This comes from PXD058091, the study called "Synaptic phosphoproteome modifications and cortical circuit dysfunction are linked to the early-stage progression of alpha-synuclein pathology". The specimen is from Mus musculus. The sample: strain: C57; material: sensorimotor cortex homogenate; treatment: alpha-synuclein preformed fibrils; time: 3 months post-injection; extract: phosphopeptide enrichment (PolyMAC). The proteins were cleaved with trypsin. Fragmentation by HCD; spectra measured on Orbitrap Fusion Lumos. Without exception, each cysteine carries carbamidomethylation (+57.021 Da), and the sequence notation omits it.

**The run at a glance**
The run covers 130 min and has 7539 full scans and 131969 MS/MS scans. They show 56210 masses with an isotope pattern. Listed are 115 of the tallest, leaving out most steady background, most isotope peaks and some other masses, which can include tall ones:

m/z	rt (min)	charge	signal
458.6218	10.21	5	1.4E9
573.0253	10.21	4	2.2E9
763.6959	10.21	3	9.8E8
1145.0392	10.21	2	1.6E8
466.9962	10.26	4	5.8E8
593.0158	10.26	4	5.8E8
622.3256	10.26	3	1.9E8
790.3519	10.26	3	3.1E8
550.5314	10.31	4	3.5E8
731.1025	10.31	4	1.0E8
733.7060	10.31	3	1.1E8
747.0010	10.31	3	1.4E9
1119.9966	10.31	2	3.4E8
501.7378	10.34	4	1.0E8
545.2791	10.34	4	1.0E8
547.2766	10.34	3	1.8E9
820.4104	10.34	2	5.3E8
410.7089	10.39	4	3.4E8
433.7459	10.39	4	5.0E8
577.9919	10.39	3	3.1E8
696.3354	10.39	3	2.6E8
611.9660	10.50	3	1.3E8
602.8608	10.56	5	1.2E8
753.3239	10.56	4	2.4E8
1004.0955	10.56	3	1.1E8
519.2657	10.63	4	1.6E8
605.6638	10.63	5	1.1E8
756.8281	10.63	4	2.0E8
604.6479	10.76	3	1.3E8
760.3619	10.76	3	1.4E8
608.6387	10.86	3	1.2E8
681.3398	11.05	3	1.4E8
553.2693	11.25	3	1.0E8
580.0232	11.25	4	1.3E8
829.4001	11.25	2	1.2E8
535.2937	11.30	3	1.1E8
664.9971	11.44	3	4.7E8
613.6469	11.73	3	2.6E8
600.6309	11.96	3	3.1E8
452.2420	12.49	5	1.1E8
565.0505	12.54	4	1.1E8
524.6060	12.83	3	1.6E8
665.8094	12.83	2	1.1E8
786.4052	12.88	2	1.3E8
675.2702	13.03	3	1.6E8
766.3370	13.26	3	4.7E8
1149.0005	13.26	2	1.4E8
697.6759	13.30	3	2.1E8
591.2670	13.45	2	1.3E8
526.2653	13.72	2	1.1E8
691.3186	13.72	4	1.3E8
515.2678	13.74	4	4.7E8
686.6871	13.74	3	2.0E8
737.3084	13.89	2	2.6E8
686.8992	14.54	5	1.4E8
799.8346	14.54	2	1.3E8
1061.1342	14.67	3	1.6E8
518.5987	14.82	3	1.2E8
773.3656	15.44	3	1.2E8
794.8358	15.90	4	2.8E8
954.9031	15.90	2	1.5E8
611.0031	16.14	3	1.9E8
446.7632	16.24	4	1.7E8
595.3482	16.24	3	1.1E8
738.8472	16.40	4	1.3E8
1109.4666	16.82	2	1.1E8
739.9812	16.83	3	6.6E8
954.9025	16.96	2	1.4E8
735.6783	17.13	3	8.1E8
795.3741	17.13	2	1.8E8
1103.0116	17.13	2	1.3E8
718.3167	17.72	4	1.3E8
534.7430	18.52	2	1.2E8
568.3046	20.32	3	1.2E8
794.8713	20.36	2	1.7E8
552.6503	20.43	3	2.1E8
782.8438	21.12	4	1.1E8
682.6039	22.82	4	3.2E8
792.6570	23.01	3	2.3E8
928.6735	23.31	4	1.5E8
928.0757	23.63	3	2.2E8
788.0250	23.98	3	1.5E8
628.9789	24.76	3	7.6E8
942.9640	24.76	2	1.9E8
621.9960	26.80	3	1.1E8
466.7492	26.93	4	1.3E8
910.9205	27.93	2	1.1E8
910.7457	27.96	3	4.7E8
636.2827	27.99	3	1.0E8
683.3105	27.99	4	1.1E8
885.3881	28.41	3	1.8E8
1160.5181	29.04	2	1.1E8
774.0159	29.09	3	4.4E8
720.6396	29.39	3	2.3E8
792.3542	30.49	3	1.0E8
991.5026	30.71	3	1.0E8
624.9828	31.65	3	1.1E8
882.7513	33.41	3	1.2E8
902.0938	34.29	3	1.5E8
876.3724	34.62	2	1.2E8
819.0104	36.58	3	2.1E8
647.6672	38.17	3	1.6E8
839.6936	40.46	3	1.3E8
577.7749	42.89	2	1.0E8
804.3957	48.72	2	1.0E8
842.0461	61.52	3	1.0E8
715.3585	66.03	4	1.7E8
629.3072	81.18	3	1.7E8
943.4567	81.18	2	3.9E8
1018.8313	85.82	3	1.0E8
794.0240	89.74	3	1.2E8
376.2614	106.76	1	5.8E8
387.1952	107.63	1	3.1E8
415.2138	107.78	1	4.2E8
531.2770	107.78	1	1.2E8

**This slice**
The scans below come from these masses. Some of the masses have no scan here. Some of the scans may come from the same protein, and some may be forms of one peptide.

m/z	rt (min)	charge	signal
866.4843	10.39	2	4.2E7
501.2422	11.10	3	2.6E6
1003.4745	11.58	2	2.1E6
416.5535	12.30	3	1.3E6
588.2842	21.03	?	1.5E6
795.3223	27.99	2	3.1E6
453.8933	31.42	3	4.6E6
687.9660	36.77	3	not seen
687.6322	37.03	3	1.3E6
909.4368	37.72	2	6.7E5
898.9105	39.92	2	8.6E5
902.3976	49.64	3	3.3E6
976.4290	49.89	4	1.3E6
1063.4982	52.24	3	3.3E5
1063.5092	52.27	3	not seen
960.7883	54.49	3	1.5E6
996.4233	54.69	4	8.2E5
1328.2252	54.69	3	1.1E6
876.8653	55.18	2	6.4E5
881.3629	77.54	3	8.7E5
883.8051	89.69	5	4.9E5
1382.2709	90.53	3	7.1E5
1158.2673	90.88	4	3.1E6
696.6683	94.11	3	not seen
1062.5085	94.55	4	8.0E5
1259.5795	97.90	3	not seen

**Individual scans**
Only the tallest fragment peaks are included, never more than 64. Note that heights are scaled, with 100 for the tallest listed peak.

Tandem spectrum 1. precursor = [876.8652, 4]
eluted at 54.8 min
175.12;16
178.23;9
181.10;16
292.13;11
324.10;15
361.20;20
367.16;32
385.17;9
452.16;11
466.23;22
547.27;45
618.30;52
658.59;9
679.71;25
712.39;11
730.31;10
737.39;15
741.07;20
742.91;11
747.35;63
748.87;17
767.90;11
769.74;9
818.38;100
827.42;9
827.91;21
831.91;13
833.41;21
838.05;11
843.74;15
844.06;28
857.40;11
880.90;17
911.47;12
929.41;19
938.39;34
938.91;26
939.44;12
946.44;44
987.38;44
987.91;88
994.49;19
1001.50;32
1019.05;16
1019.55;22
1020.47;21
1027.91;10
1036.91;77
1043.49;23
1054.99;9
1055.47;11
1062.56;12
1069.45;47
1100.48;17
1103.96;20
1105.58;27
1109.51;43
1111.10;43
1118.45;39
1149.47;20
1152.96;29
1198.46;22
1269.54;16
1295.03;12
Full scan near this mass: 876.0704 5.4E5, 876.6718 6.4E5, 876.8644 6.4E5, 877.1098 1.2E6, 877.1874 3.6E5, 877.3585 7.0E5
Peak assignments: y1 = 175.12 | internal YQ = 292.13 | internal YC = 324.10 | y2 = 361.20 | internal CYQ = 452.16 | y4 = 547.27 | y5 = 618.30 | b19³⁺ = 658.59 | y6 = 747.35 | y7 = 818.38 | y8-NH3 = 929.41 | b19-H3PO4²⁺ = 938.39 | y8 = 946.44 | b19²⁺ = 987.38 | b20-H2O²⁺ = 1027.91 | b20²⁺ = 1036.91 | b21-H3PO4²⁺ = 1069.45 | y19-H2O²⁺ = 1100.48 | y9 = 1109.51 | b21²⁺ = 1118.45 | b22-H3PO4²⁺ = 1149.47 | b22²⁺ = 1198.46 | y10 = 1269.54 | b24-H3PO4²⁺ = 1295.03
Candidate: SGS(ph)RPQS(ph)PSGDAESRGDAAVYCYQAEAGEWR - about even, 40%; SGSRPQS(ph)PS(ph)GDAESRGDAAVYCYQAEAGEWR - less likely, 15%; SGSRPQS(ph)PSGDAES(ph)RGDAAVYCYQAEAGEWR - less likely, 15%; S(ph)GSRPQS(ph)PSGDAESRGDAAVYCYQAEAGEWR - less likely, 5%
The site of the modification is ambiguous.
Source protein: Kelch repeat and BTB domain-containing protein 11 (Kbtbd11, Q8BNW9), if the peptide is right

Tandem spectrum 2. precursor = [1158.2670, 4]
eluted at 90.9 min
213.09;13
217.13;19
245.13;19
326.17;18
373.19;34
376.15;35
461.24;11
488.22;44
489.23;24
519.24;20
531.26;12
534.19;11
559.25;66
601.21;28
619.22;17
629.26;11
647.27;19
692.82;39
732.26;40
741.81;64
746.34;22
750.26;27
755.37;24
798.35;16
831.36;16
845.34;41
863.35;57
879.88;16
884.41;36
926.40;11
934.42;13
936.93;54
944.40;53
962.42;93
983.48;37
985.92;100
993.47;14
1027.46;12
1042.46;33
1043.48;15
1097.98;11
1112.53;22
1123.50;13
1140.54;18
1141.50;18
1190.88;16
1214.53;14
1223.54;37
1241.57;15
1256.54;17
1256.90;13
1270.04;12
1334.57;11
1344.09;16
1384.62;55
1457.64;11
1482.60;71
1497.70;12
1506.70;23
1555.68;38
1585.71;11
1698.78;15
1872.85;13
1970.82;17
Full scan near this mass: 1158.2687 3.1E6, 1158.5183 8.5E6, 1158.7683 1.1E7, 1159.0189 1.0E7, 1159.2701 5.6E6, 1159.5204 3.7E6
Peak assignments: internal PD = 213.09 | internal PF-CO = 217.13 | internal PF = 245.13 | internal PVE = 326.17 | internal PFQ = 373.19 | internal PDY = 376.15 | internal PFQD = 488.22 | y4 = 519.24 | internal PFQDA = 559.25 | b6-H2O = 601.21 | b6 = 619.22 | y12-H3PO4²⁺ = 692.82 | b7-H2O = 732.26 | y12²⁺ = 741.81 | b7 = 750.26 | y13²⁺ = 798.35 | b8-H2O = 845.34 | b8 = 863.35 | y14²⁺ = 879.88 | a9 = 934.42 | y16-H3PO4²⁺ = 936.93 | b9-H2O = 944.40 | b9 = 962.42 | y16²⁺ = 985.92 | y17-H3PO4²⁺ = 993.47 | y17²⁺ = 1042.46 | y18-H2O²⁺ = 1097.98 | y20²⁺ = 1214.53 | y31³⁺ = 1223.54 | y21-H2O²⁺ = 1270.04 | y12-H3PO4 = 1384.62 | y12 = 1482.60 | y13-H3PO4 = 1497.70 | y26-H3PO4²⁺ = 1506.70 | y26²⁺ = 1555.68 | b16-H2O = 1698.78 | y16-H3PO4 = 1872.85 | y16 = 1970.82
Candidate: SESGEEMLVPFQDAPVEVEENTELPDYLPEDES(ph)PTKEQDK - more likely than not, 80%; SESGEEMLVPFQDAPVEVEENTELPDYLPEDESPT(ph)KEQDK - less likely, 5%
The site of the modification is ambiguous.
Source protein: Armadillo repeat-containing protein 1 (Armc1, Q9D7A8)

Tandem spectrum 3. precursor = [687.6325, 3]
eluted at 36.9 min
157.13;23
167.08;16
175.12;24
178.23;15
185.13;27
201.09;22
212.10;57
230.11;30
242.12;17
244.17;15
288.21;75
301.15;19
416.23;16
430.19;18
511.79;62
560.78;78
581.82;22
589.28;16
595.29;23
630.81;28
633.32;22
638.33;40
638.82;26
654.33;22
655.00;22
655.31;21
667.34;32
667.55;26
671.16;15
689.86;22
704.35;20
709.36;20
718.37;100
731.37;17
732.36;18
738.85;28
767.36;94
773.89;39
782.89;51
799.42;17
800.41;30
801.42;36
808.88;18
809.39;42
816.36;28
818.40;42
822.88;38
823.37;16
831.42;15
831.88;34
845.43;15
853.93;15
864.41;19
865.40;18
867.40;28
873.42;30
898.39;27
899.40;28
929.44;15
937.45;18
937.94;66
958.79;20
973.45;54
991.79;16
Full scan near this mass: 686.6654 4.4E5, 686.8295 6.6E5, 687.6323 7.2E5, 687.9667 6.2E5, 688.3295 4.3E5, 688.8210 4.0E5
Peak assignments: y1 = 175.12 | b3-H2O = 212.10 | b3 = 230.11 | y2 = 288.21 | b4 = 301.15 | b5 = 430.19 | y9-H3PO4²⁺ = 511.79 | y9²⁺ = 560.78 | y11-H3PO4²⁺ = 630.81 | y13-H3PO4²⁺ = 738.85 | y14-H3PO4²⁺ = 767.36 | y14²⁺ = 816.36 | y15-H3PO4²⁺ = 831.88 | y16-H3PO4²⁺ = 867.40
Candidate: ASAAEGSEAS(ph)PPSLRS(ph)DLR - about even, 50%; ASAAEGSEAS(ph)PPS(ph)LRSDLR - about even, 45%
The site of the modification is ambiguous.
Source protein: Kelch repeat and BTB domain-containing protein 11 (Kbtbd11, Q8BNW9)

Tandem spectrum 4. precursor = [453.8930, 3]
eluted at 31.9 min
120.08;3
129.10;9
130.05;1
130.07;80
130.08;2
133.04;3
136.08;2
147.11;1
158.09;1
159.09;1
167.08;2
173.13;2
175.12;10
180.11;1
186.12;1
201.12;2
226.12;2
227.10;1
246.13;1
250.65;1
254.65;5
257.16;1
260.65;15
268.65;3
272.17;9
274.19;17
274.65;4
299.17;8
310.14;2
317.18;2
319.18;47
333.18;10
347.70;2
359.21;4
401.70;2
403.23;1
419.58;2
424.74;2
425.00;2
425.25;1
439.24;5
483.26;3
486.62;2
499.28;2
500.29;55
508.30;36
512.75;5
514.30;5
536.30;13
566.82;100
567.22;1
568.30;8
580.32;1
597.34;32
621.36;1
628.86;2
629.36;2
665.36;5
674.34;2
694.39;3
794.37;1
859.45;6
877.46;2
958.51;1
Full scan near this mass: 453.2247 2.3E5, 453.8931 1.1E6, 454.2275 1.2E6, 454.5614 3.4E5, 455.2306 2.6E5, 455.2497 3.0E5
Peak assignments: b2-NH3²⁺ = 120.08 | y1-NH3 = 158.09 | Imm-W = 159.09 | y1 = 175.12 | y4²⁺ = 250.65 | y2-NH3 = 257.16 | y2 = 274.19 | y5²⁺ = 299.17 | b6-H3PO4²⁺ = 333.18 | y6²⁺ = 347.70 | y3 = 403.23 | y4-NH3 = 483.26 | b4 = 499.28 | y4 = 500.29 | b5-H3PO4 = 568.30 | y5-NH3 = 580.32 | y5 = 597.34 | b6-H3PO4 = 665.36 | y6 = 694.39
Candidate: VRGWS(ph)PPPEVR - almost certain, 99%
Source protein: Acetyl-coenzyme A synthetase, cytoplasmic (Acss2, Q9QXG4)

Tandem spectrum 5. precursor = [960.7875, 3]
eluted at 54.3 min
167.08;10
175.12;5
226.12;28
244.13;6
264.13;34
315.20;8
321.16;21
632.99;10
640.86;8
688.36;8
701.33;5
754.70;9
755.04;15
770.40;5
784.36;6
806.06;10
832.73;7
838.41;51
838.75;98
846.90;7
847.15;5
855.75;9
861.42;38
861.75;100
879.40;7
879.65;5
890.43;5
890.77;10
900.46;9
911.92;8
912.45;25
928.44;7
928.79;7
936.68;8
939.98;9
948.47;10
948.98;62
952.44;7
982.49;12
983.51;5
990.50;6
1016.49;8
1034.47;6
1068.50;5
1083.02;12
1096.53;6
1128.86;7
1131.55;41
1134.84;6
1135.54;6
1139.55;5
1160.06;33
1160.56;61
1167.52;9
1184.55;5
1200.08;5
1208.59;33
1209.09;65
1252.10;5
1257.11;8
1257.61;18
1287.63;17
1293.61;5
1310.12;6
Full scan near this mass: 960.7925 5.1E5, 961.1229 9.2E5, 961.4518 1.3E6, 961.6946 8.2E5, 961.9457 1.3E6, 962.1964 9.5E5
Peak assignments: y11²⁺ = 640.86 | y23³⁺ = 838.41 | y23³⁺ M+1 = 838.75 | y16²⁺ = 948.47 | y19²⁺ = 1083.02 | y20²⁺ = 1131.55 | y21²⁺ = 1160.06 | y21²⁺ M+1 = 1160.56 | y22-NH3²⁺ = 1200.08 | y22²⁺ = 1208.59 | y22²⁺ M+1 = 1209.09 | y23²⁺ = 1257.11 | y23²⁺ M+1 = 1257.61
Candidate: ISS(ph)PPGPPGDLEDEEGLKHLQQEAEK - about even, 60%; IS(ph)SPPGPPGDLEDEEGLKHLQQEAEK - less likely, 30%
The site of the modification is ambiguous.
Source protein: GRB10-interacting GYF protein 1 (Gigyf1, Q99MR1)

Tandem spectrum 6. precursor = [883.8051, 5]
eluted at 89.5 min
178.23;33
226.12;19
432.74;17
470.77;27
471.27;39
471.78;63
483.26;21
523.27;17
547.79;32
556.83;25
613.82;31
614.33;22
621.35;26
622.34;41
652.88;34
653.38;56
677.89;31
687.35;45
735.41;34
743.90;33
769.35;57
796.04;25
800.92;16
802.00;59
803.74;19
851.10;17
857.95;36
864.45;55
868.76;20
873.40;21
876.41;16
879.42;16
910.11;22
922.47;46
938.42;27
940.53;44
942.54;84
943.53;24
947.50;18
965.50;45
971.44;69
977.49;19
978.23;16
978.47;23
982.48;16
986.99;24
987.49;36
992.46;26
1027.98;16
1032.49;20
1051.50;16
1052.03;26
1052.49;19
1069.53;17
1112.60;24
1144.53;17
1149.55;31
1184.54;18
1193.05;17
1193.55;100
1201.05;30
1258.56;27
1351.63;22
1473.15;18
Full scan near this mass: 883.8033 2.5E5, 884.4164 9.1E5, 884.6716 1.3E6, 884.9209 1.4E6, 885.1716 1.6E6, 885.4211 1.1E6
Peak assignments: b8²⁺ = 432.74 | y8²⁺ = 471.78 | b9²⁺ = 483.26 | b5 = 523.27 | b10-H2O²⁺ = 547.79 | y10²⁺ = 556.83 | b11²⁺ = 613.82 | y11²⁺ = 621.35 | b6 = 622.34 | y12²⁺ = 677.89 | b12²⁺ = 687.35 | b7 = 735.41 | b13²⁺ = 743.90 | y14²⁺ = 800.92 | y15²⁺ = 857.95 | b8 = 864.45 | y16²⁺ = 922.47 | y8 = 942.54 | b9-H2O = 947.50 | b9 = 965.50 | y17-NH3²⁺ = 978.47 | y17²⁺ = 986.99 | y17²⁺ M+1 = 987.49 | y18²⁺ = 1051.50 | b10 = 1112.60 | y21-H3PO4²⁺ = 1201.05 | y22-H3PO4²⁺ = 1258.56
Candidate: RPPGDVLETFNFLENADDS(ph)DEEENDMIEGIPEGKDKLR isolated at M+1 - highly likely, 85%; RPPGDVLETFNFLEN(deam)ADDS(ph)DEEENDMIEGIPEGKDKLR - less likely, 15%
The extra dalton could be deamidation or an isotope peak.
Source protein: Striatin-3 (Strn3, Q9ERG2)

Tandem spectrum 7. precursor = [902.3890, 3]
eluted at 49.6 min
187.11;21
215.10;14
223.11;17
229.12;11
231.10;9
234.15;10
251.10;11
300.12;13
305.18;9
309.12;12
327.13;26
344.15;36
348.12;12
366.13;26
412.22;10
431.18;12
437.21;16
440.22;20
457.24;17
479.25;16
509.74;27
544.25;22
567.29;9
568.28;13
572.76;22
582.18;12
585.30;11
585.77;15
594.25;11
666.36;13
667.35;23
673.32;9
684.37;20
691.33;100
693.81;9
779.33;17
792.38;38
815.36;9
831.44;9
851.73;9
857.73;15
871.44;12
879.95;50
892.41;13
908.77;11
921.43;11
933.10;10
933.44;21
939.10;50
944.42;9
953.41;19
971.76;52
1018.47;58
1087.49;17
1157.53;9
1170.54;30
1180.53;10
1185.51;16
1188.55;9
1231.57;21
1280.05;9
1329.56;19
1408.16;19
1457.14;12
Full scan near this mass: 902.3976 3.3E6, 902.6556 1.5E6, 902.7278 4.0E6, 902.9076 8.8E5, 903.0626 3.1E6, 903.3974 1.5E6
Peak assignments: internal ET = 231.10 | y2 = 234.15 | internal PDS = 300.12 | y3 = 305.18 | b3-NH3 = 327.13 | b4-NH3 = 440.22 | b4 = 457.24 | y5 = 479.25 | y10²⁺ = 509.74 | y11-H3PO4²⁺ = 544.25 | b5-H2O = 567.29 | b5-NH3 = 568.28 | b5 = 585.30 | b6-H2O = 666.36 | b6-NH3 = 667.35 | y7-H2O = 673.32 | b6 = 684.37 | y7 = 691.33 | y8 = 792.38 | b7 = 831.44 | y9 = 921.43 | y10 = 1018.47 | y11-H3PO4 = 1087.49 | y12-H3PO4 = 1188.55 | y24-H2O²⁺ = 1280.05
Candidate: QSQIQVFEDGADTTS(ph)PETPDSSASK - almost certain, 98%
Source protein: Dynactin subunit 1 (Dctn1, O08788)

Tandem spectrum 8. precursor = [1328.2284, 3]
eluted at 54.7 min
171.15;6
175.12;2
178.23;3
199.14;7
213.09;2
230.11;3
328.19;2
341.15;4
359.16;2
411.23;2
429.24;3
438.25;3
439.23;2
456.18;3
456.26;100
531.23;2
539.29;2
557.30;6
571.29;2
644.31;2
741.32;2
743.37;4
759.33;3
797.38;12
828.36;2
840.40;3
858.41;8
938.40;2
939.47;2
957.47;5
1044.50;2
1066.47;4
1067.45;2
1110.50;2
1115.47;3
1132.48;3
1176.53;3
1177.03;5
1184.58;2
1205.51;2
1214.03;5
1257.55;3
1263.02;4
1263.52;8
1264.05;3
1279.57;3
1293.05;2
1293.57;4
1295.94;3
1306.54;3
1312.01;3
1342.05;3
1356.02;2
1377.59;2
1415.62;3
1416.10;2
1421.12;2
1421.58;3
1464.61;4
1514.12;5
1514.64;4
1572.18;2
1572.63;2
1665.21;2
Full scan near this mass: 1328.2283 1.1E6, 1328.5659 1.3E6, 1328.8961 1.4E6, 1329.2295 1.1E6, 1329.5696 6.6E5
Peak assignments: a2 = 171.15 | y1 = 175.12 | b2 = 199.14 | internal DP = 213.09 | internal TQ = 230.11 | b3 = 328.19 | internal ETQ-H2O = 341.15 | internal ETQ = 359.16 | b4-H2O = 411.23 | b4 = 429.24 | y4-H2O = 438.25 | y4-NH3 = 439.23 | y4 = 456.26 | internal TQWD = 531.23 | b5-H2O = 539.29 | b5 = 557.30 | y5 = 571.29 | b6 = 743.37 | y7 = 797.38 | b7-H2O = 840.40 | b7 = 858.41 | b8-H2O = 939.47 | b8 = 957.47 | b9 = 1044.50 | y19-H3PO4²⁺ = 1066.47 | y19²⁺ = 1115.47 | y22-H3PO4²⁺ = 1263.02 | y22-H3PO4²⁺ M+1 = 1263.52 | y23-H3PO4²⁺ = 1306.54 | y22²⁺ = 1312.01 | y24-H3PO4²⁺ = 1342.05 | y27-H3PO4²⁺ = 1464.61
Candidate: VVETQWDVSSAASPES(ph)PEECARPEEPAS(ph)PEDPPSR - highly likely, 95%
Source protein: Kelch repeat and BTB domain-containing protein 11 (Kbtbd11, Q8BNW9)

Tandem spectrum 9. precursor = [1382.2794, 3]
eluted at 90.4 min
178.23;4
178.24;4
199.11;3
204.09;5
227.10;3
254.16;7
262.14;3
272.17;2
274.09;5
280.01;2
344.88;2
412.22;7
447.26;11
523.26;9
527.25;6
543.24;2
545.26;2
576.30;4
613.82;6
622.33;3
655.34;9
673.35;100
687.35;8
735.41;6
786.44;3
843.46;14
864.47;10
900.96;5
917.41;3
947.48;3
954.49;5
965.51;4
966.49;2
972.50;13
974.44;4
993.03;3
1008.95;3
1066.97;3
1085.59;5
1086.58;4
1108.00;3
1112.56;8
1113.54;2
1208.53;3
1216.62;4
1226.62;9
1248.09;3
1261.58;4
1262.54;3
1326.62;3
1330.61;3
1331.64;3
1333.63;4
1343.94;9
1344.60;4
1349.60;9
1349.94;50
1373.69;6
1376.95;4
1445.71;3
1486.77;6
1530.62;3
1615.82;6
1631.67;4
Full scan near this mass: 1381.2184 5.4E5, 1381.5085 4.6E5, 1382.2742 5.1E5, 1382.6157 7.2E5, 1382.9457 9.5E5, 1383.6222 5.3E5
Peak assignments: internal PE-CO = 199.11 | internal PE = 227.10 | b2 = 254.16 | y2 = 262.14 | internal PEGK = 412.22 | y4 = 447.26 | b5 = 523.26 | internal PEGKD = 527.25 | y5 = 576.30 | b11²⁺ = 613.82 | b6 = 622.33 | y6-H2O = 655.34 | y6 = 673.35 | b12²⁺ = 687.35 | b7 = 735.41 | y7 = 786.44 | y8 = 843.46 | b8 = 864.47 | b16²⁺ = 900.96 | y9-H2O = 954.49 | b9 = 965.51 | y9 = 972.50 | y17²⁺ = 974.44 | y18-H3PO4²⁺ = 1008.95 | y10 = 1085.59 | b20-H3PO4²⁺ = 1108.00 | b10 = 1112.56 | y11 = 1216.62 | b11 = 1226.62 | y12 = 1331.64 | prec-H3PO4³⁺ = 1349.60 | b12 = 1373.69 | y13 = 1445.71 | b13 = 1486.77 | b26²⁺ = 1530.62 | b14 = 1615.82
Candidate: RPPGDVLETFNFLENADDS(ph)DEEENDMIEGIPEGKDK - almost certain, 99%
Source protein: Striatin-3 (Strn3, Q9ERG2)

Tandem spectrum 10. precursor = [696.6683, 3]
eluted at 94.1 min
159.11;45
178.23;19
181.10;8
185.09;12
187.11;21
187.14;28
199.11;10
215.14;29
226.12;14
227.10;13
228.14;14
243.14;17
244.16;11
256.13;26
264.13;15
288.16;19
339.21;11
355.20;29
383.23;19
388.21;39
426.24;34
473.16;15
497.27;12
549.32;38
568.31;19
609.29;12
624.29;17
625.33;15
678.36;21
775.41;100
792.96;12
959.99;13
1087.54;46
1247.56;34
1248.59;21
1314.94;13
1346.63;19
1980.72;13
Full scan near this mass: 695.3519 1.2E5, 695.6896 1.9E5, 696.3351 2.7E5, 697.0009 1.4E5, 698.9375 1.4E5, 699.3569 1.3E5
Peak assignments: a2 = 159.11 | b2 = 187.11 | internal TL-CO = 187.14 | internal PE-CO = 199.11 | internal TL = 215.14 | internal PE = 227.10 | internal LE = 243.14 | b3 = 288.16 | b4-H2O = 383.23 | y7²⁺ = 388.21 | y5 = 549.32 | y11-H3PO4²⁺ = 624.29 | y6 = 678.36 | y7 = 775.41 | y10-H3PO4 = 1087.54 | y11-H3PO4 = 1247.56 | y12-H3PO4 = 1346.63
Candidate: SVTLLEVCGS(ph)WPEGFGLR isolated at M+1 - highly likely, 90%
Source protein: BCAS3 microtubule associated cell migration factor (Bcas3, Q8CCN5)

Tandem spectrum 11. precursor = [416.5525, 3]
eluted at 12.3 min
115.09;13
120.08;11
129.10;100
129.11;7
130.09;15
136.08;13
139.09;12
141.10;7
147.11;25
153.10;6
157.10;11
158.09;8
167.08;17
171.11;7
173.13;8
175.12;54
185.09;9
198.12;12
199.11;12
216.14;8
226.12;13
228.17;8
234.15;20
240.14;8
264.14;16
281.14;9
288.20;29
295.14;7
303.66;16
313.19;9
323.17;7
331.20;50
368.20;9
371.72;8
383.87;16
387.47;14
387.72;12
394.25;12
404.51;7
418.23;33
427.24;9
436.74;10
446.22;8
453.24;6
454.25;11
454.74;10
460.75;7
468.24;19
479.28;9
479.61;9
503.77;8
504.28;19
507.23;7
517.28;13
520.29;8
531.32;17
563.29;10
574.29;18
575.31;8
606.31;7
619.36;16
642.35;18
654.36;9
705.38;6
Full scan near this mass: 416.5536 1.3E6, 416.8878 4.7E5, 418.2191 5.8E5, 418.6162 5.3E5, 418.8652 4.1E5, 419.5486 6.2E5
Peak assignments: y1-H2O = 129.10 | y1-NH3 = 130.09 | y1 = 147.11 | y3-H2O²⁺ = 157.10 | y2-H2O = 216.14 | b2 = 228.17 | y2 = 234.15 | b5²⁺ = 295.14 | y3-H2O = 313.19 | internal PPQ = 323.17 | y3 = 331.20 | b4-H3PO4 = 394.25 | y4 = 418.23 | y8²⁺ = 427.24 | y5 = 531.32 | b6-H3PO4 = 619.36 | y6-NH3 = 642.35
Candidate: VKS(ph)PPQISPSK - almost certain, 99%
Source protein: BCAS3 microtubule associated cell migration factor (Bcas3, Q8CCN5)

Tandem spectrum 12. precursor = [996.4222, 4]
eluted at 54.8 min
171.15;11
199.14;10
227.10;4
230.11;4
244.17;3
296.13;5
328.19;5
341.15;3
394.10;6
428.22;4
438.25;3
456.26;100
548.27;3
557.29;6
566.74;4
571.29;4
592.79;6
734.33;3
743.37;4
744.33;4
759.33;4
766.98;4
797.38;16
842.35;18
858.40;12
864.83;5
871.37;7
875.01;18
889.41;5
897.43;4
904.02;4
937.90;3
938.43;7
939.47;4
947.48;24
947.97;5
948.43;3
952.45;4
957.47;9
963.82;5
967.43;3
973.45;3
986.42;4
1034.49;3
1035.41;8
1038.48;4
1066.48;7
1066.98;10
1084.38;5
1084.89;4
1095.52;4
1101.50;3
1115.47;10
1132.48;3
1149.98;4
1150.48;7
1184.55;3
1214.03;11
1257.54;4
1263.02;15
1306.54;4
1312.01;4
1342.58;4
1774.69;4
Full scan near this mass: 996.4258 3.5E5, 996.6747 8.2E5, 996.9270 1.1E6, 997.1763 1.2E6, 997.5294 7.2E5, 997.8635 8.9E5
Same neutral mass as scan 8, at another charge and at about the same time. Shared peaks include scan 8's b6, b7, b8, y4, y5, y7, y19²⁺ and y22²⁺.
Peak assignments: a2 = 171.15 | b2 = 199.14 | internal PE = 227.10 | internal TQ = 230.11 | b3 = 328.19 | internal PES(ph) = 394.10 | y4-H2O = 438.25 | y4 = 456.26 | b5 = 557.29 | y10²⁺ = 566.74 | y5 = 571.29 | b6 = 743.37 | y7 = 797.38 | b7 = 858.40 | y22³⁺ = 875.01 | y23³⁺ = 904.02 | y16²⁺ = 937.90 | b8-H2O = 939.47 | b8 = 957.47 | y10-H3PO4 = 1034.49 | y9 = 1035.41 | y19-H3PO4²⁺ = 1066.48 | y19-H3PO4²⁺ M+1 = 1066.98 | y19²⁺ = 1115.47 | y10 = 1132.48 | y20-H3PO4²⁺ = 1149.98 | y20-H3PO4²⁺ M+1 = 1150.48 | b11-H2O = 1184.55 | y22-H3PO4²⁺ = 1263.02 | y23-H3PO4²⁺ = 1306.54 | y22²⁺ = 1312.01
Candidate: VVETQWDVSSAASPES(ph)PEECARPEEPAS(ph)PEDPPSR - highly likely, 90%
Source protein: Kelch repeat and BTB domain-containing protein 11 (Kbtbd11, Q8BNW9)

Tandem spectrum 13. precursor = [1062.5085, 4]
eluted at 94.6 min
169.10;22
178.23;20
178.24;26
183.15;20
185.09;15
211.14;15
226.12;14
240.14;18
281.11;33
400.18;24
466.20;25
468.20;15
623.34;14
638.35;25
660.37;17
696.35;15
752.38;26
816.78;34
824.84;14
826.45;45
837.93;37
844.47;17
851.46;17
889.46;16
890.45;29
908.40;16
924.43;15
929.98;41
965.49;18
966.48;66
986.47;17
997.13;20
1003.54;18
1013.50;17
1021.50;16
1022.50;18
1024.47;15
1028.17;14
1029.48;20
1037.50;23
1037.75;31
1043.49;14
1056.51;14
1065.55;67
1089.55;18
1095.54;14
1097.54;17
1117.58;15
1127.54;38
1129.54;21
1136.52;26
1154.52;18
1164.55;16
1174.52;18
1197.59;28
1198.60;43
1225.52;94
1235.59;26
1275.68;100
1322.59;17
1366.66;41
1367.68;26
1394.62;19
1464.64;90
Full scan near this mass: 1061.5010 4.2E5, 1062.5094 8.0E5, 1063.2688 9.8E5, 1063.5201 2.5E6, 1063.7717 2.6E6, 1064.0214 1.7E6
Peak assignments: internal AP = 169.10 | internal PL-CO = 183.15 | internal PS = 185.09 | internal PL = 211.14 | internal AAP = 240.14 | internal PSTN = 400.18 | y5 = 623.34 | y11²⁺ = 638.35 | y6 = 752.38 | y15²⁺ = 837.93 | y7 = 851.46 | y17²⁺ = 929.98 | y18²⁺ = 965.49 | y8 = 966.48 | prec-H3PO4⁴⁺ = 1037.75 | b10-H3PO4 = 1056.51 | y9 = 1065.55 | b11-H3PO4 = 1127.54 | b11 = 1225.52 | y11 = 1275.68 | b14-H3PO4 = 1366.66 | b14 = 1464.64
Candidate: S(ph)LLRSDSDEAAPAAPS(ph)PPPSPLAPSPSTNPLVDVELESFK isolated at M+1 - less likely, 20%; SLLRSDS(ph)DEAAPAAPS(ph)PPPSPLAPSPSTNPLVDVELESFK isolated at M+1 - less likely, 15%; SLLRSDS(ph)DEAAPAAPSPPPS(ph)PLAPSPSTNPLVDVELESFK isolated at M+1 - less likely, 15%; S(ph)LLRSDSDEAAPAAPSPPPS(ph)PLAPSPSTNPLVDVELESFK isolated at M+1 - less likely, 10%
The site of the modification is ambiguous.
Source protein: Mitogen-activated protein kinase kinase kinase 10 (Map3k10, Q66L42), if the peptide is right

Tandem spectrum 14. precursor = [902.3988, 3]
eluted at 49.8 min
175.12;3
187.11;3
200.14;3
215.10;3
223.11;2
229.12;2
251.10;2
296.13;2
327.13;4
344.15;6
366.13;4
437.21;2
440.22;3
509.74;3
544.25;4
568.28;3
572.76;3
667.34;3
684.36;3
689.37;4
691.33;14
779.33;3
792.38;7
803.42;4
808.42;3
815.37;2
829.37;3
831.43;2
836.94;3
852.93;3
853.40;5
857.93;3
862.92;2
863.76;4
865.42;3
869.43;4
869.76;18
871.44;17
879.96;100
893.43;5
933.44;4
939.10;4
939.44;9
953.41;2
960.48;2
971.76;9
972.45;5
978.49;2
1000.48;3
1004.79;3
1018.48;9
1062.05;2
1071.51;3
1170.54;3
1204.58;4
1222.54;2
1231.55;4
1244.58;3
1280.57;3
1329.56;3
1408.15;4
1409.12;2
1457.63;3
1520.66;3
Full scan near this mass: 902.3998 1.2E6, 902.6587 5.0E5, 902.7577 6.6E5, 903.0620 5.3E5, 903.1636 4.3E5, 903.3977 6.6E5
The same precursor as scan 7 and at about the same time. Recurring here: scan 7's b6, b7, y7, y8, y10 and y10²⁺.
Peak assignments: b3-NH3 = 327.13 | b3 = 344.15 | b4-NH3 = 440.22 | y10²⁺ = 509.74 | y11-H3PO4²⁺ = 544.25 | b5-NH3 = 568.28 | b6-NH3 = 667.34 | b6 = 684.36 | y7 = 691.33 | y8 = 792.38 | b7 = 831.43 | b8 = 960.48 | y10 = 1018.48 | b14 = 1520.66
Candidate: QSQIQVFEDGADTTS(ph)PETPDSSASK - more likely than not, 80%
Source protein: Dynactin subunit 1 (Dctn1, O08788), if the peptide is right

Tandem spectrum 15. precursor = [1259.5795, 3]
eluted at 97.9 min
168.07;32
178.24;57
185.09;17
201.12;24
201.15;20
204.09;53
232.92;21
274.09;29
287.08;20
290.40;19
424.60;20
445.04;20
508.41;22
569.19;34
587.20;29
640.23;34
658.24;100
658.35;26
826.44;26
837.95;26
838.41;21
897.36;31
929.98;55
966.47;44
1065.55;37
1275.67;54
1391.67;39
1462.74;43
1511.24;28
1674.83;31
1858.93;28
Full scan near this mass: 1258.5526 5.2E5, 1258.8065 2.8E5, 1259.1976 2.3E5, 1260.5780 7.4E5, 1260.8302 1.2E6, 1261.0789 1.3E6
Peak assignments: internal PS = 185.09 | b6-H3PO4 = 587.20 | b7-H3PO4 = 658.24 | y15²⁺ = 837.95 | b10-H3PO4 = 897.36 | y17²⁺ = 929.98 | y8 = 966.47 | y9 = 1065.55 | y11 = 1275.67 | y26²⁺ = 1391.67 | y28²⁺ = 1462.74 | y29²⁺ = 1511.24 | y15 = 1674.83 | y17 = 1858.93
Candidate: S(ph)DSDEAAPAAPSPPPS(ph)PLAPSPSTNPLVDVELESFK - less likely, 35%; S(ph)DSDEAAPAAPS(ph)PPPSPLAPSPSTNPLVDVELESFK - less likely, 25%; SDS(ph)DEAAPAAPSPPPS(ph)PLAPSPSTNPLVDVELESFK - less likely, 20%; SDS(ph)DEAAPAAPS(ph)PPPSPLAPSPSTNPLVDVELESFK - less likely, 10%
The site of the modification is ambiguous.
Source protein: Mitogen-activated protein kinase kinase kinase 10 (Map3k10, Q66L42)

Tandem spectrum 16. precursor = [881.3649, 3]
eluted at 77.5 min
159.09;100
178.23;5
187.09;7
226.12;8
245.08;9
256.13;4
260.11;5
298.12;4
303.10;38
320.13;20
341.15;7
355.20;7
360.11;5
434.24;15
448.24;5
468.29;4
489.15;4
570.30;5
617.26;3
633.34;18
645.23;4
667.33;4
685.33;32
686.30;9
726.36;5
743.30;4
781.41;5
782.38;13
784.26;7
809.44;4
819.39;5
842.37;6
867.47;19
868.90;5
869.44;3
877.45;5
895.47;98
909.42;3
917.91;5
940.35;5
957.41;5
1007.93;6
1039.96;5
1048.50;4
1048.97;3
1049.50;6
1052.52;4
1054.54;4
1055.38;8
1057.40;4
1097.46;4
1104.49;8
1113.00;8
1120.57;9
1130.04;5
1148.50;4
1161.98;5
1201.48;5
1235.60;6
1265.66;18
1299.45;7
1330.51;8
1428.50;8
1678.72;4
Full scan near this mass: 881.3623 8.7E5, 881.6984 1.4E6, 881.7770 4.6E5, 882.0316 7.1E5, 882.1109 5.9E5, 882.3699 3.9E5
Peak assignments: Imm-W = 159.09 | internal PQ = 226.12 | internal ED = 245.08 | y2 = 320.13 | internal PQD = 341.15 | internal DED = 360.11 | b8²⁺ = 448.24 | internal DEDE = 489.15 | b5 = 570.30 | b6-H2O = 667.33 | b6 = 685.33 | b13-H3PO4²⁺ = 726.36 | b7 = 782.38 | internal PQDS(ph)FE = 784.26 | b15-H3PO4²⁺ = 819.39 | a8 = 867.47 | b16-H3PO4²⁺ = 868.90 | b8-H2O = 877.45 | b8 = 895.47 | b16²⁺ = 917.91 | b18²⁺ = 1039.96 | b19²⁺ = 1097.46 | b20-H3PO4²⁺ = 1113.00 | b10 = 1120.57 | b20²⁺ = 1161.98 | b11 = 1235.60 | b14 = 1678.72
Candidate: LGNREDPLPQDS(ph)FEGVDEDEWD - almost certain, 99%
Source protein: Coronin-7 (Coro7, Q9D2V7)

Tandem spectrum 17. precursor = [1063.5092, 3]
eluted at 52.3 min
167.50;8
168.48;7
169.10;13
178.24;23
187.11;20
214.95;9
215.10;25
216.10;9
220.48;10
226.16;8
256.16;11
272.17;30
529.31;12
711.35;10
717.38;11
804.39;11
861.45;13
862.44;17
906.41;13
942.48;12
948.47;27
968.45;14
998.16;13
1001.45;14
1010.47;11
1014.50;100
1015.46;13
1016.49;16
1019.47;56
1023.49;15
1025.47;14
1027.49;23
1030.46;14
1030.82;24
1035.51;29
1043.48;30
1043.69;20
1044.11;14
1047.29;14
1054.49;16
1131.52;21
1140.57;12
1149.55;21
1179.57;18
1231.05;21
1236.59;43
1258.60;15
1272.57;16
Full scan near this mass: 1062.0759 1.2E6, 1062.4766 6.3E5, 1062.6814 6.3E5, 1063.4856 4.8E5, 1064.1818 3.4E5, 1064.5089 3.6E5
Peak assignments: a2 = 187.11 | b2 = 215.10 | y2 = 272.17 | y5 = 529.31 | y9 = 861.45 | y10 = 948.47 | y11 = 1035.51 | y12 = 1149.55 | y13 = 1236.59
Candidate: DVVGS(ph)GTELQREGSIETLSNSSGSTSGSIPR isolated at M+1 - less likely, 35%; DVVGSGTELQREGS(ph)IETLSNSSGSTSGSIPR isolated at M+1 - less likely, 30%; DVVGSGT(ph)ELQREGSIETLSNSSGSTSGSIPR isolated at M+1 - less likely, 15%; DVVGSGTELQREGSIET(ph)LSNSSGSTSGSIPR isolated at M+1 - less likely, 5%
The site of the modification is ambiguous.
Source protein: BCAS3 microtubule associated cell migration factor (Bcas3, Q8CCN5)

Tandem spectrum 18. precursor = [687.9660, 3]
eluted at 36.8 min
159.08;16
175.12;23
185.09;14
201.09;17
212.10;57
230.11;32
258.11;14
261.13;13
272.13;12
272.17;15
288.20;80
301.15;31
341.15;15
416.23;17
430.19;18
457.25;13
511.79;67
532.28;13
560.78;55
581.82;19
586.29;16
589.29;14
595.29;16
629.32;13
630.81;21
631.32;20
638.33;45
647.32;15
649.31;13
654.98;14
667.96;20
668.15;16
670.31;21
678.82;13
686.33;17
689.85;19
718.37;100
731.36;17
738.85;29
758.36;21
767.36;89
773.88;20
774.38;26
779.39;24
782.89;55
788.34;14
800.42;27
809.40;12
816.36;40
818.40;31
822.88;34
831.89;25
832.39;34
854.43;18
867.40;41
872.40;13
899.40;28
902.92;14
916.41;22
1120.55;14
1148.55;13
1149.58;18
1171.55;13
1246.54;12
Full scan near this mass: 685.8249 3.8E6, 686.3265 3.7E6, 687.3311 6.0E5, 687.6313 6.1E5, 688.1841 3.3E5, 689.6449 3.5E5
Peak assignments: b2 = 159.08 | y1 = 175.12 | internal PS = 185.09 | internal AE = 201.09 | b3-H2O = 212.10 | b3 = 230.11 | internal AEG = 258.11 | internal AAE = 272.13 | y2 = 288.20 | b4 = 301.15 | b5 = 430.19 | y9-H3PO4²⁺ = 511.79 | y9²⁺ = 560.78 | y10-H3PO4²⁺ = 595.29 | y11-H3PO4²⁺ = 630.81 | prec-H3PO4³⁺ = 654.98 | y13-H3PO4²⁺ = 738.85 | y14-H3PO4²⁺ = 767.36 | y14²⁺ = 816.36 | y15-H3PO4²⁺ = 831.89 | y15-H3PO4²⁺ M+1 = 832.39 | y16-H3PO4²⁺ = 867.40 | y17-H3PO4²⁺ = 902.92 | y9 = 1120.55
Candidate: ASAAEGSEAS(ph)PPSLRS(ph)DLR isolated at M+1 - about even, 55%; ASAAEGSEAS(ph)PPS(ph)LRSDLR isolated at M+1 - about even, 40%
The site of the modification is ambiguous.
Source protein: Kelch repeat and BTB domain-containing protein 11 (Kbtbd11, Q8BNW9)

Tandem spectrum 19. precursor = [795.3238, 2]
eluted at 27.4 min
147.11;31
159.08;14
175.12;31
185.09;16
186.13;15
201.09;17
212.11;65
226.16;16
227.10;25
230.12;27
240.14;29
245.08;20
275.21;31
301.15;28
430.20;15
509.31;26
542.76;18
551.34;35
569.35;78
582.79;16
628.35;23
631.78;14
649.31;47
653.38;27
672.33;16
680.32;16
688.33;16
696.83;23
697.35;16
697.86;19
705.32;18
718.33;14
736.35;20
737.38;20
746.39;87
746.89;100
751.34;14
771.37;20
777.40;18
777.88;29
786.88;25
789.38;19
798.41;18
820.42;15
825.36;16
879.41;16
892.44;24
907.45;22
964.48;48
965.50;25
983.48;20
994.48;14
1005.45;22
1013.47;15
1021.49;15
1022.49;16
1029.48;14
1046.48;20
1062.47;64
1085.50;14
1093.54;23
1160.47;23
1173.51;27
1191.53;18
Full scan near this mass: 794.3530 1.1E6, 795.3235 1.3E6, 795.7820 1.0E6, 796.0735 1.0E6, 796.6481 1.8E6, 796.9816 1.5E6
Peak assignments: b2 = 159.08 | y1 = 175.12 | b3-H2O = 212.11 | b3 = 230.12 | b4 = 301.15 | b5 = 430.20 | y5-H3PO4 = 551.34 | y12-H3PO4²⁺ = 631.78 | y5 = 649.31 | y6-H3PO4 = 718.33 | y7-H3PO4 = 789.38 | y9-H3PO4 = 1005.45 | y10-H3PO4 = 1062.47
Candidate: ASAAEGSEAS(ph)PPS(ph)LR - more likely than not, 75%; ASAAEGS(ph)EAS(ph)PPSLR - less likely, 15%; ASAAEGS(ph)EASPPS(ph)LR - less likely, 5%
The site of the modification is ambiguous.
Source protein: Kelch repeat and BTB domain-containing protein 11 (Kbtbd11, Q8BNW9)

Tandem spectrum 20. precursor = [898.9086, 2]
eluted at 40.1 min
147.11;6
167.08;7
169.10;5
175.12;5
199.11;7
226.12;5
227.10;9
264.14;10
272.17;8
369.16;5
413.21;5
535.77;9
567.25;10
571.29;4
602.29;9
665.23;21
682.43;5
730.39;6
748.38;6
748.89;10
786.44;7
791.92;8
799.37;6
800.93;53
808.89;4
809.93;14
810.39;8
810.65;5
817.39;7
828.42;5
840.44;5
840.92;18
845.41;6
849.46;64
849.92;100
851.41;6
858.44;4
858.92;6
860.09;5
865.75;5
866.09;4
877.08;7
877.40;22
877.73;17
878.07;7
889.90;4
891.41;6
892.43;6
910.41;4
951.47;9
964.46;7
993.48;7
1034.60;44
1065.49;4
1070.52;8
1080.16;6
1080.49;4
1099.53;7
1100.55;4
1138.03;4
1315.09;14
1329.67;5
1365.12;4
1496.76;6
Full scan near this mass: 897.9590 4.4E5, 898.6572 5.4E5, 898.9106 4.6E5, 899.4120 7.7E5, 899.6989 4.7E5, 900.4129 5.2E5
Peak assignments: b2-NH3 = 169.10 | y1 = 175.12 | y2 = 272.17 | b7-H3PO4 = 665.23 | y6 = 682.43 | prec-H2O²⁺ = 889.90 | y10 = 1034.60 | y13 = 1329.67
Candidate: KGS(ph)DGAS(ph)PPASPSIIPR - highly likely, 90%
Source protein: Mitogen-activated protein kinase kinase kinase 10 (Map3k10, Q66L42)

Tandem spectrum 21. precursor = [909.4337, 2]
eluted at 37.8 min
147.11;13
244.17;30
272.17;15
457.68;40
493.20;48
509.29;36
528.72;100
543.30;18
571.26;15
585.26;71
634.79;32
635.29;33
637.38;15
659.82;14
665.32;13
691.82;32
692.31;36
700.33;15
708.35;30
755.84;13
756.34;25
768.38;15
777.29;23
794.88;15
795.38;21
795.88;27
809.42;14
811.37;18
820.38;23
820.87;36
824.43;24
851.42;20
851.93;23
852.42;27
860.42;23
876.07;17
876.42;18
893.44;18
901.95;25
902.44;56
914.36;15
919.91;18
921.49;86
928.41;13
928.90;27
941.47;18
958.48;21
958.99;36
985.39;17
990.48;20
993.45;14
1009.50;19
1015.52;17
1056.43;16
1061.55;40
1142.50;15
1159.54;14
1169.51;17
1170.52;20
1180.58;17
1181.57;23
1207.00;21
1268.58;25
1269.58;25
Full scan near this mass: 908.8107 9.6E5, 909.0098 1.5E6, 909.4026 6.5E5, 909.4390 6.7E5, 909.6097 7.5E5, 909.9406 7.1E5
Peak assignments: y1 = 147.11 | y2 = 244.17 | y5 = 543.30 | y11-H2O²⁺ = 571.26 | y17-H3PO4²⁺ = 768.38 | y8 = 824.43 | y9 = 921.49 | y11-H3PO4 = 1061.55 | y11-NH3 = 1142.50 | y11 = 1159.54 | b13-H2O = 1170.52
Candidate: ALSSGGSVAS(ph)PPPSPAMPK - highly likely, 90%
Source protein: GRB10-interacting GYF protein 1 (Gigyf1, Q99MR1)

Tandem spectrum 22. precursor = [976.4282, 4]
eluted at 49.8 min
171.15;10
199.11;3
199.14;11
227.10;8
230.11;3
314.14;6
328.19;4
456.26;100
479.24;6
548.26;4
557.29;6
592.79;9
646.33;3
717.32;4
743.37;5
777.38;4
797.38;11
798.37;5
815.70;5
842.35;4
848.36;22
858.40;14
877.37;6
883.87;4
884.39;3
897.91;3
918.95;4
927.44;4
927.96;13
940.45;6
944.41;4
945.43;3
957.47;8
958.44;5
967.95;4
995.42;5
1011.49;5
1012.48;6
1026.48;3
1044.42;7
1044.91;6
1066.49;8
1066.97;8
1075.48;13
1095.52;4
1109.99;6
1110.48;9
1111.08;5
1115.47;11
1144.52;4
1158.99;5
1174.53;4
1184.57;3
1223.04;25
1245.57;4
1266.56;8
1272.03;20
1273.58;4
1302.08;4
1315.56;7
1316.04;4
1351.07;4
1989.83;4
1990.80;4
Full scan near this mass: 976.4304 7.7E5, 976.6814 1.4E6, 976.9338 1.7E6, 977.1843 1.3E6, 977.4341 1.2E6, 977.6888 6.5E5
Compared with scan 12, this peptide measures about 79.98 Da lighter. Recurring here: that scan's b2, b3, b5, b6, b7, b8, y4 and y7. Moved by the same mass, divided by the ion's charge: that scan's y16²⁺ to 897.91, y19²⁺ to 1075.48, y22²⁺ to 1272.03, y22³⁺ to 848.36, y23³⁺ to 877.37.
Peak assignments: a2 = 171.15 | internal PE-CO = 199.11 | b2 = 199.14 | internal PE = 227.10 | internal TQ = 230.11 | internal SPE = 314.14 | b3 = 328.19 | y4 = 456.26 | b5 = 557.29 | y19³⁺ = 717.32 | b6 = 743.37 | y7 = 797.38 | y22³⁺ = 848.36 | b7 = 858.40 | y23³⁺ = 877.37 | y16²⁺ = 897.91 | b8-NH3 = 940.45 | b8 = 957.47 | b9-H2O = 1026.48 | y19-H2O²⁺ = 1066.49 | y19-NH3²⁺ = 1066.97 | y19²⁺ = 1075.48 | y20-H3PO4²⁺ = 1109.99 | y20-H3PO4²⁺ M+1 = 1110.48 | y20²⁺ = 1158.99 | y21-H3PO4²⁺ = 1174.53 | b11-H2O = 1184.57 | y22-H3PO4²⁺ = 1223.04 | y23-H3PO4²⁺ = 1266.56 | y22²⁺ = 1272.03 | y24-H3PO4²⁺ = 1302.08 | y23²⁺ = 1315.56 | y24²⁺ = 1351.07
Candidate: VVETQWDVSSAASPES(ph)PEECARPEEPASPEDPPSR - more likely than not, 70%; VVETQWDVSSAASPESPEECARPEEPAS(ph)PEDPPSR - less likely, 20%
The site of the modification is ambiguous.
Source protein: Kelch repeat and BTB domain-containing protein 11 (Kbtbd11, Q8BNW9)

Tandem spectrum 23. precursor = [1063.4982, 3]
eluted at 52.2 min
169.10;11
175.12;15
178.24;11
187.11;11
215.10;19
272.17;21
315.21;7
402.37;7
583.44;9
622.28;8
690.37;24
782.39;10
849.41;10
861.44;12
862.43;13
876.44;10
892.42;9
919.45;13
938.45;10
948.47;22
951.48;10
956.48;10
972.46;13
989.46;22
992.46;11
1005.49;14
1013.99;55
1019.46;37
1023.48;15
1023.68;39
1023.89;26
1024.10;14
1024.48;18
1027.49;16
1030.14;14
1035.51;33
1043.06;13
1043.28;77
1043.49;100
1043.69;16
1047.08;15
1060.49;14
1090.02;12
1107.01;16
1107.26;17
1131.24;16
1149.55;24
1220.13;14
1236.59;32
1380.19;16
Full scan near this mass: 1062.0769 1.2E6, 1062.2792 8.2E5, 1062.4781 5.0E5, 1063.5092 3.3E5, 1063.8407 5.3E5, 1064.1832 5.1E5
Peak assignments: y1 = 175.12 | a2 = 187.11 | b2 = 215.10 | y2 = 272.17 | y9 = 861.44 | y10 = 948.47 | y11 = 1035.51 | y12 = 1149.55 | y13 = 1236.59
Candidate: DVVGS(ph)GTELQREGSIETLSNSSGSTSGSIPR isolated at M+1 - less likely, 30%; DVVGSGTELQREGS(ph)IETLSNSSGSTSGSIPR isolated at M+1 - less likely, 20%; DVVGS(ph)GTELQ(deam)REGSIETLSNSSGSTSGSIPR - less likely, 15%; DVVGSGT(ph)ELQREGSIETLSNSSGSTSGSIPR isolated at M+1 - less likely, 10%
Source protein: BCAS3 microtubule associated cell migration factor (Bcas3, Q8CCN5), if the peptide is right

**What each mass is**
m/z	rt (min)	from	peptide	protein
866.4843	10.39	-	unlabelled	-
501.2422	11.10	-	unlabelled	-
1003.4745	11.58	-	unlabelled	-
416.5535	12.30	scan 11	VKS(ph)PPQISPSK	Bcas3
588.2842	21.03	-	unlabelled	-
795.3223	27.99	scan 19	ASAAEGSEAS(ph)PPS(ph)LR (site uncertain)	Kbtbd11
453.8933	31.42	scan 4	VRGWS(ph)PPPEVR	Acss2
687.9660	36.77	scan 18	ASAAEGSEAS(ph)PPSLRS(ph)DLR isolated at M+1 (site uncertain)	Kbtbd11
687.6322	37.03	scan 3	ASAAEGSEAS(ph)PPSLRS(ph)DLR (site uncertain)	Kbtbd11
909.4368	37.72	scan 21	ALSSGGSVAS(ph)PPPSPAMPK	Gigyf1
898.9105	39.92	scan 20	KGS(ph)DGAS(ph)PPASPSIIPR	Map3k10
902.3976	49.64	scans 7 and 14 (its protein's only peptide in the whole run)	QSQIQVFEDGADTTS(ph)PETPDSSASK	Dctn1 (rests on one peptide)
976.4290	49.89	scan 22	VVETQWDVSSAASPES(ph)PEECARPEEPASPEDPPSR (site uncertain)	Kbtbd11
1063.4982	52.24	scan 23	DVVGS(ph)GTELQREGSIETLSNSSGSTSGSIPR isolated at M+1 (only a guess)	Bcas3, if the peptide is right
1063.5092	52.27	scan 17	DVVGS(ph)GTELQREGSIETLSNSSGSTSGSIPR isolated at M+1 (site uncertain)	Bcas3
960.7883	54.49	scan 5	ISS(ph)PPGPPGDLEDEEGLKHLQQEAEK (site uncertain)	Gigyf1
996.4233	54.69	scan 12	VVETQWDVSSAASPES(ph)PEECARPEEPAS(ph)PEDPPSR	Kbtbd11
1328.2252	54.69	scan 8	VVETQWDVSSAASPES(ph)PEECARPEEPAS(ph)PEDPPSR	Kbtbd11
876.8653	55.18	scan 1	SGS(ph)RPQS(ph)PSGDAESRGDAAVYCYQAEAGEWR (only a guess)	Kbtbd11, if the peptide is right
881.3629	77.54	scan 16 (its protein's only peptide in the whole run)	LGNREDPLPQDS(ph)FEGVDEDEWD	Coro7 (rests on one peptide)
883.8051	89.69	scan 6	RPPGDVLETFNFLENADDS(ph)DEEENDMIEGIPEGKDKLR isolated at M+1	Strn3
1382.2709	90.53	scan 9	RPPGDVLETFNFLENADDS(ph)DEEENDMIEGIPEGKDK	Strn3
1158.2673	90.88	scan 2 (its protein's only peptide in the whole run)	SESGEEMLVPFQDAPVEVEENTELPDYLPEDES(ph)PTKEQDK (site uncertain)	Armc1 (rests on one peptide)
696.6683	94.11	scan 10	SVTLLEVCGS(ph)WPEGFGLR isolated at M+1	Bcas3
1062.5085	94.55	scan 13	S(ph)LLRSDSDEAAPAAPS(ph)PPPSPLAPSPSTNPLVDVELESFK isolated at M+1 (only a guess)	Map3k10, if the peptide is right
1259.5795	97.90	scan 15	S(ph)DSDEAAPAAPSPPPS(ph)PLAPSPSTNPLVDVELESFK (site uncertain)	Map3k10

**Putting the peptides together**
- Scans 3, 8, 12, 18, 19 and 22: 3 peptides of Kelch repeat and BTB domain-containing protein 11 (Kbtbd11, Q8BNW9). These scans cover residues 61-114 of its 633 residues. Scan 1 may belong here too.
- Scans 5 and 21: 2 peptides of GRB10-interacting GYF protein 1 (Gigyf1, Q99MR1). These scans cover residues 15-33 and 411-436 of its 1044 residues.
- Scans 6 and 9: 2 peptides of Striatin-3 (Strn3, Q9ERG2). These scans cover residues 239-276 of its 796 residues.
- Scans 10, 11 and 17: 3 peptides of BCAS3 microtubule associated cell migration factor (Bcas3, Q8CCN5). These scans cover residues 563-573, 829-846 and 873-903 of its 928 residues. Scan 23 may belong here too.
- Scans 15 and 20: 2 peptides of Mitogen-activated protein kinase kinase kinase 10 (Map3k10, Q66L42). These scans cover residues 496-512 and 756-791 of its 940 residues. Scan 13 may belong here too.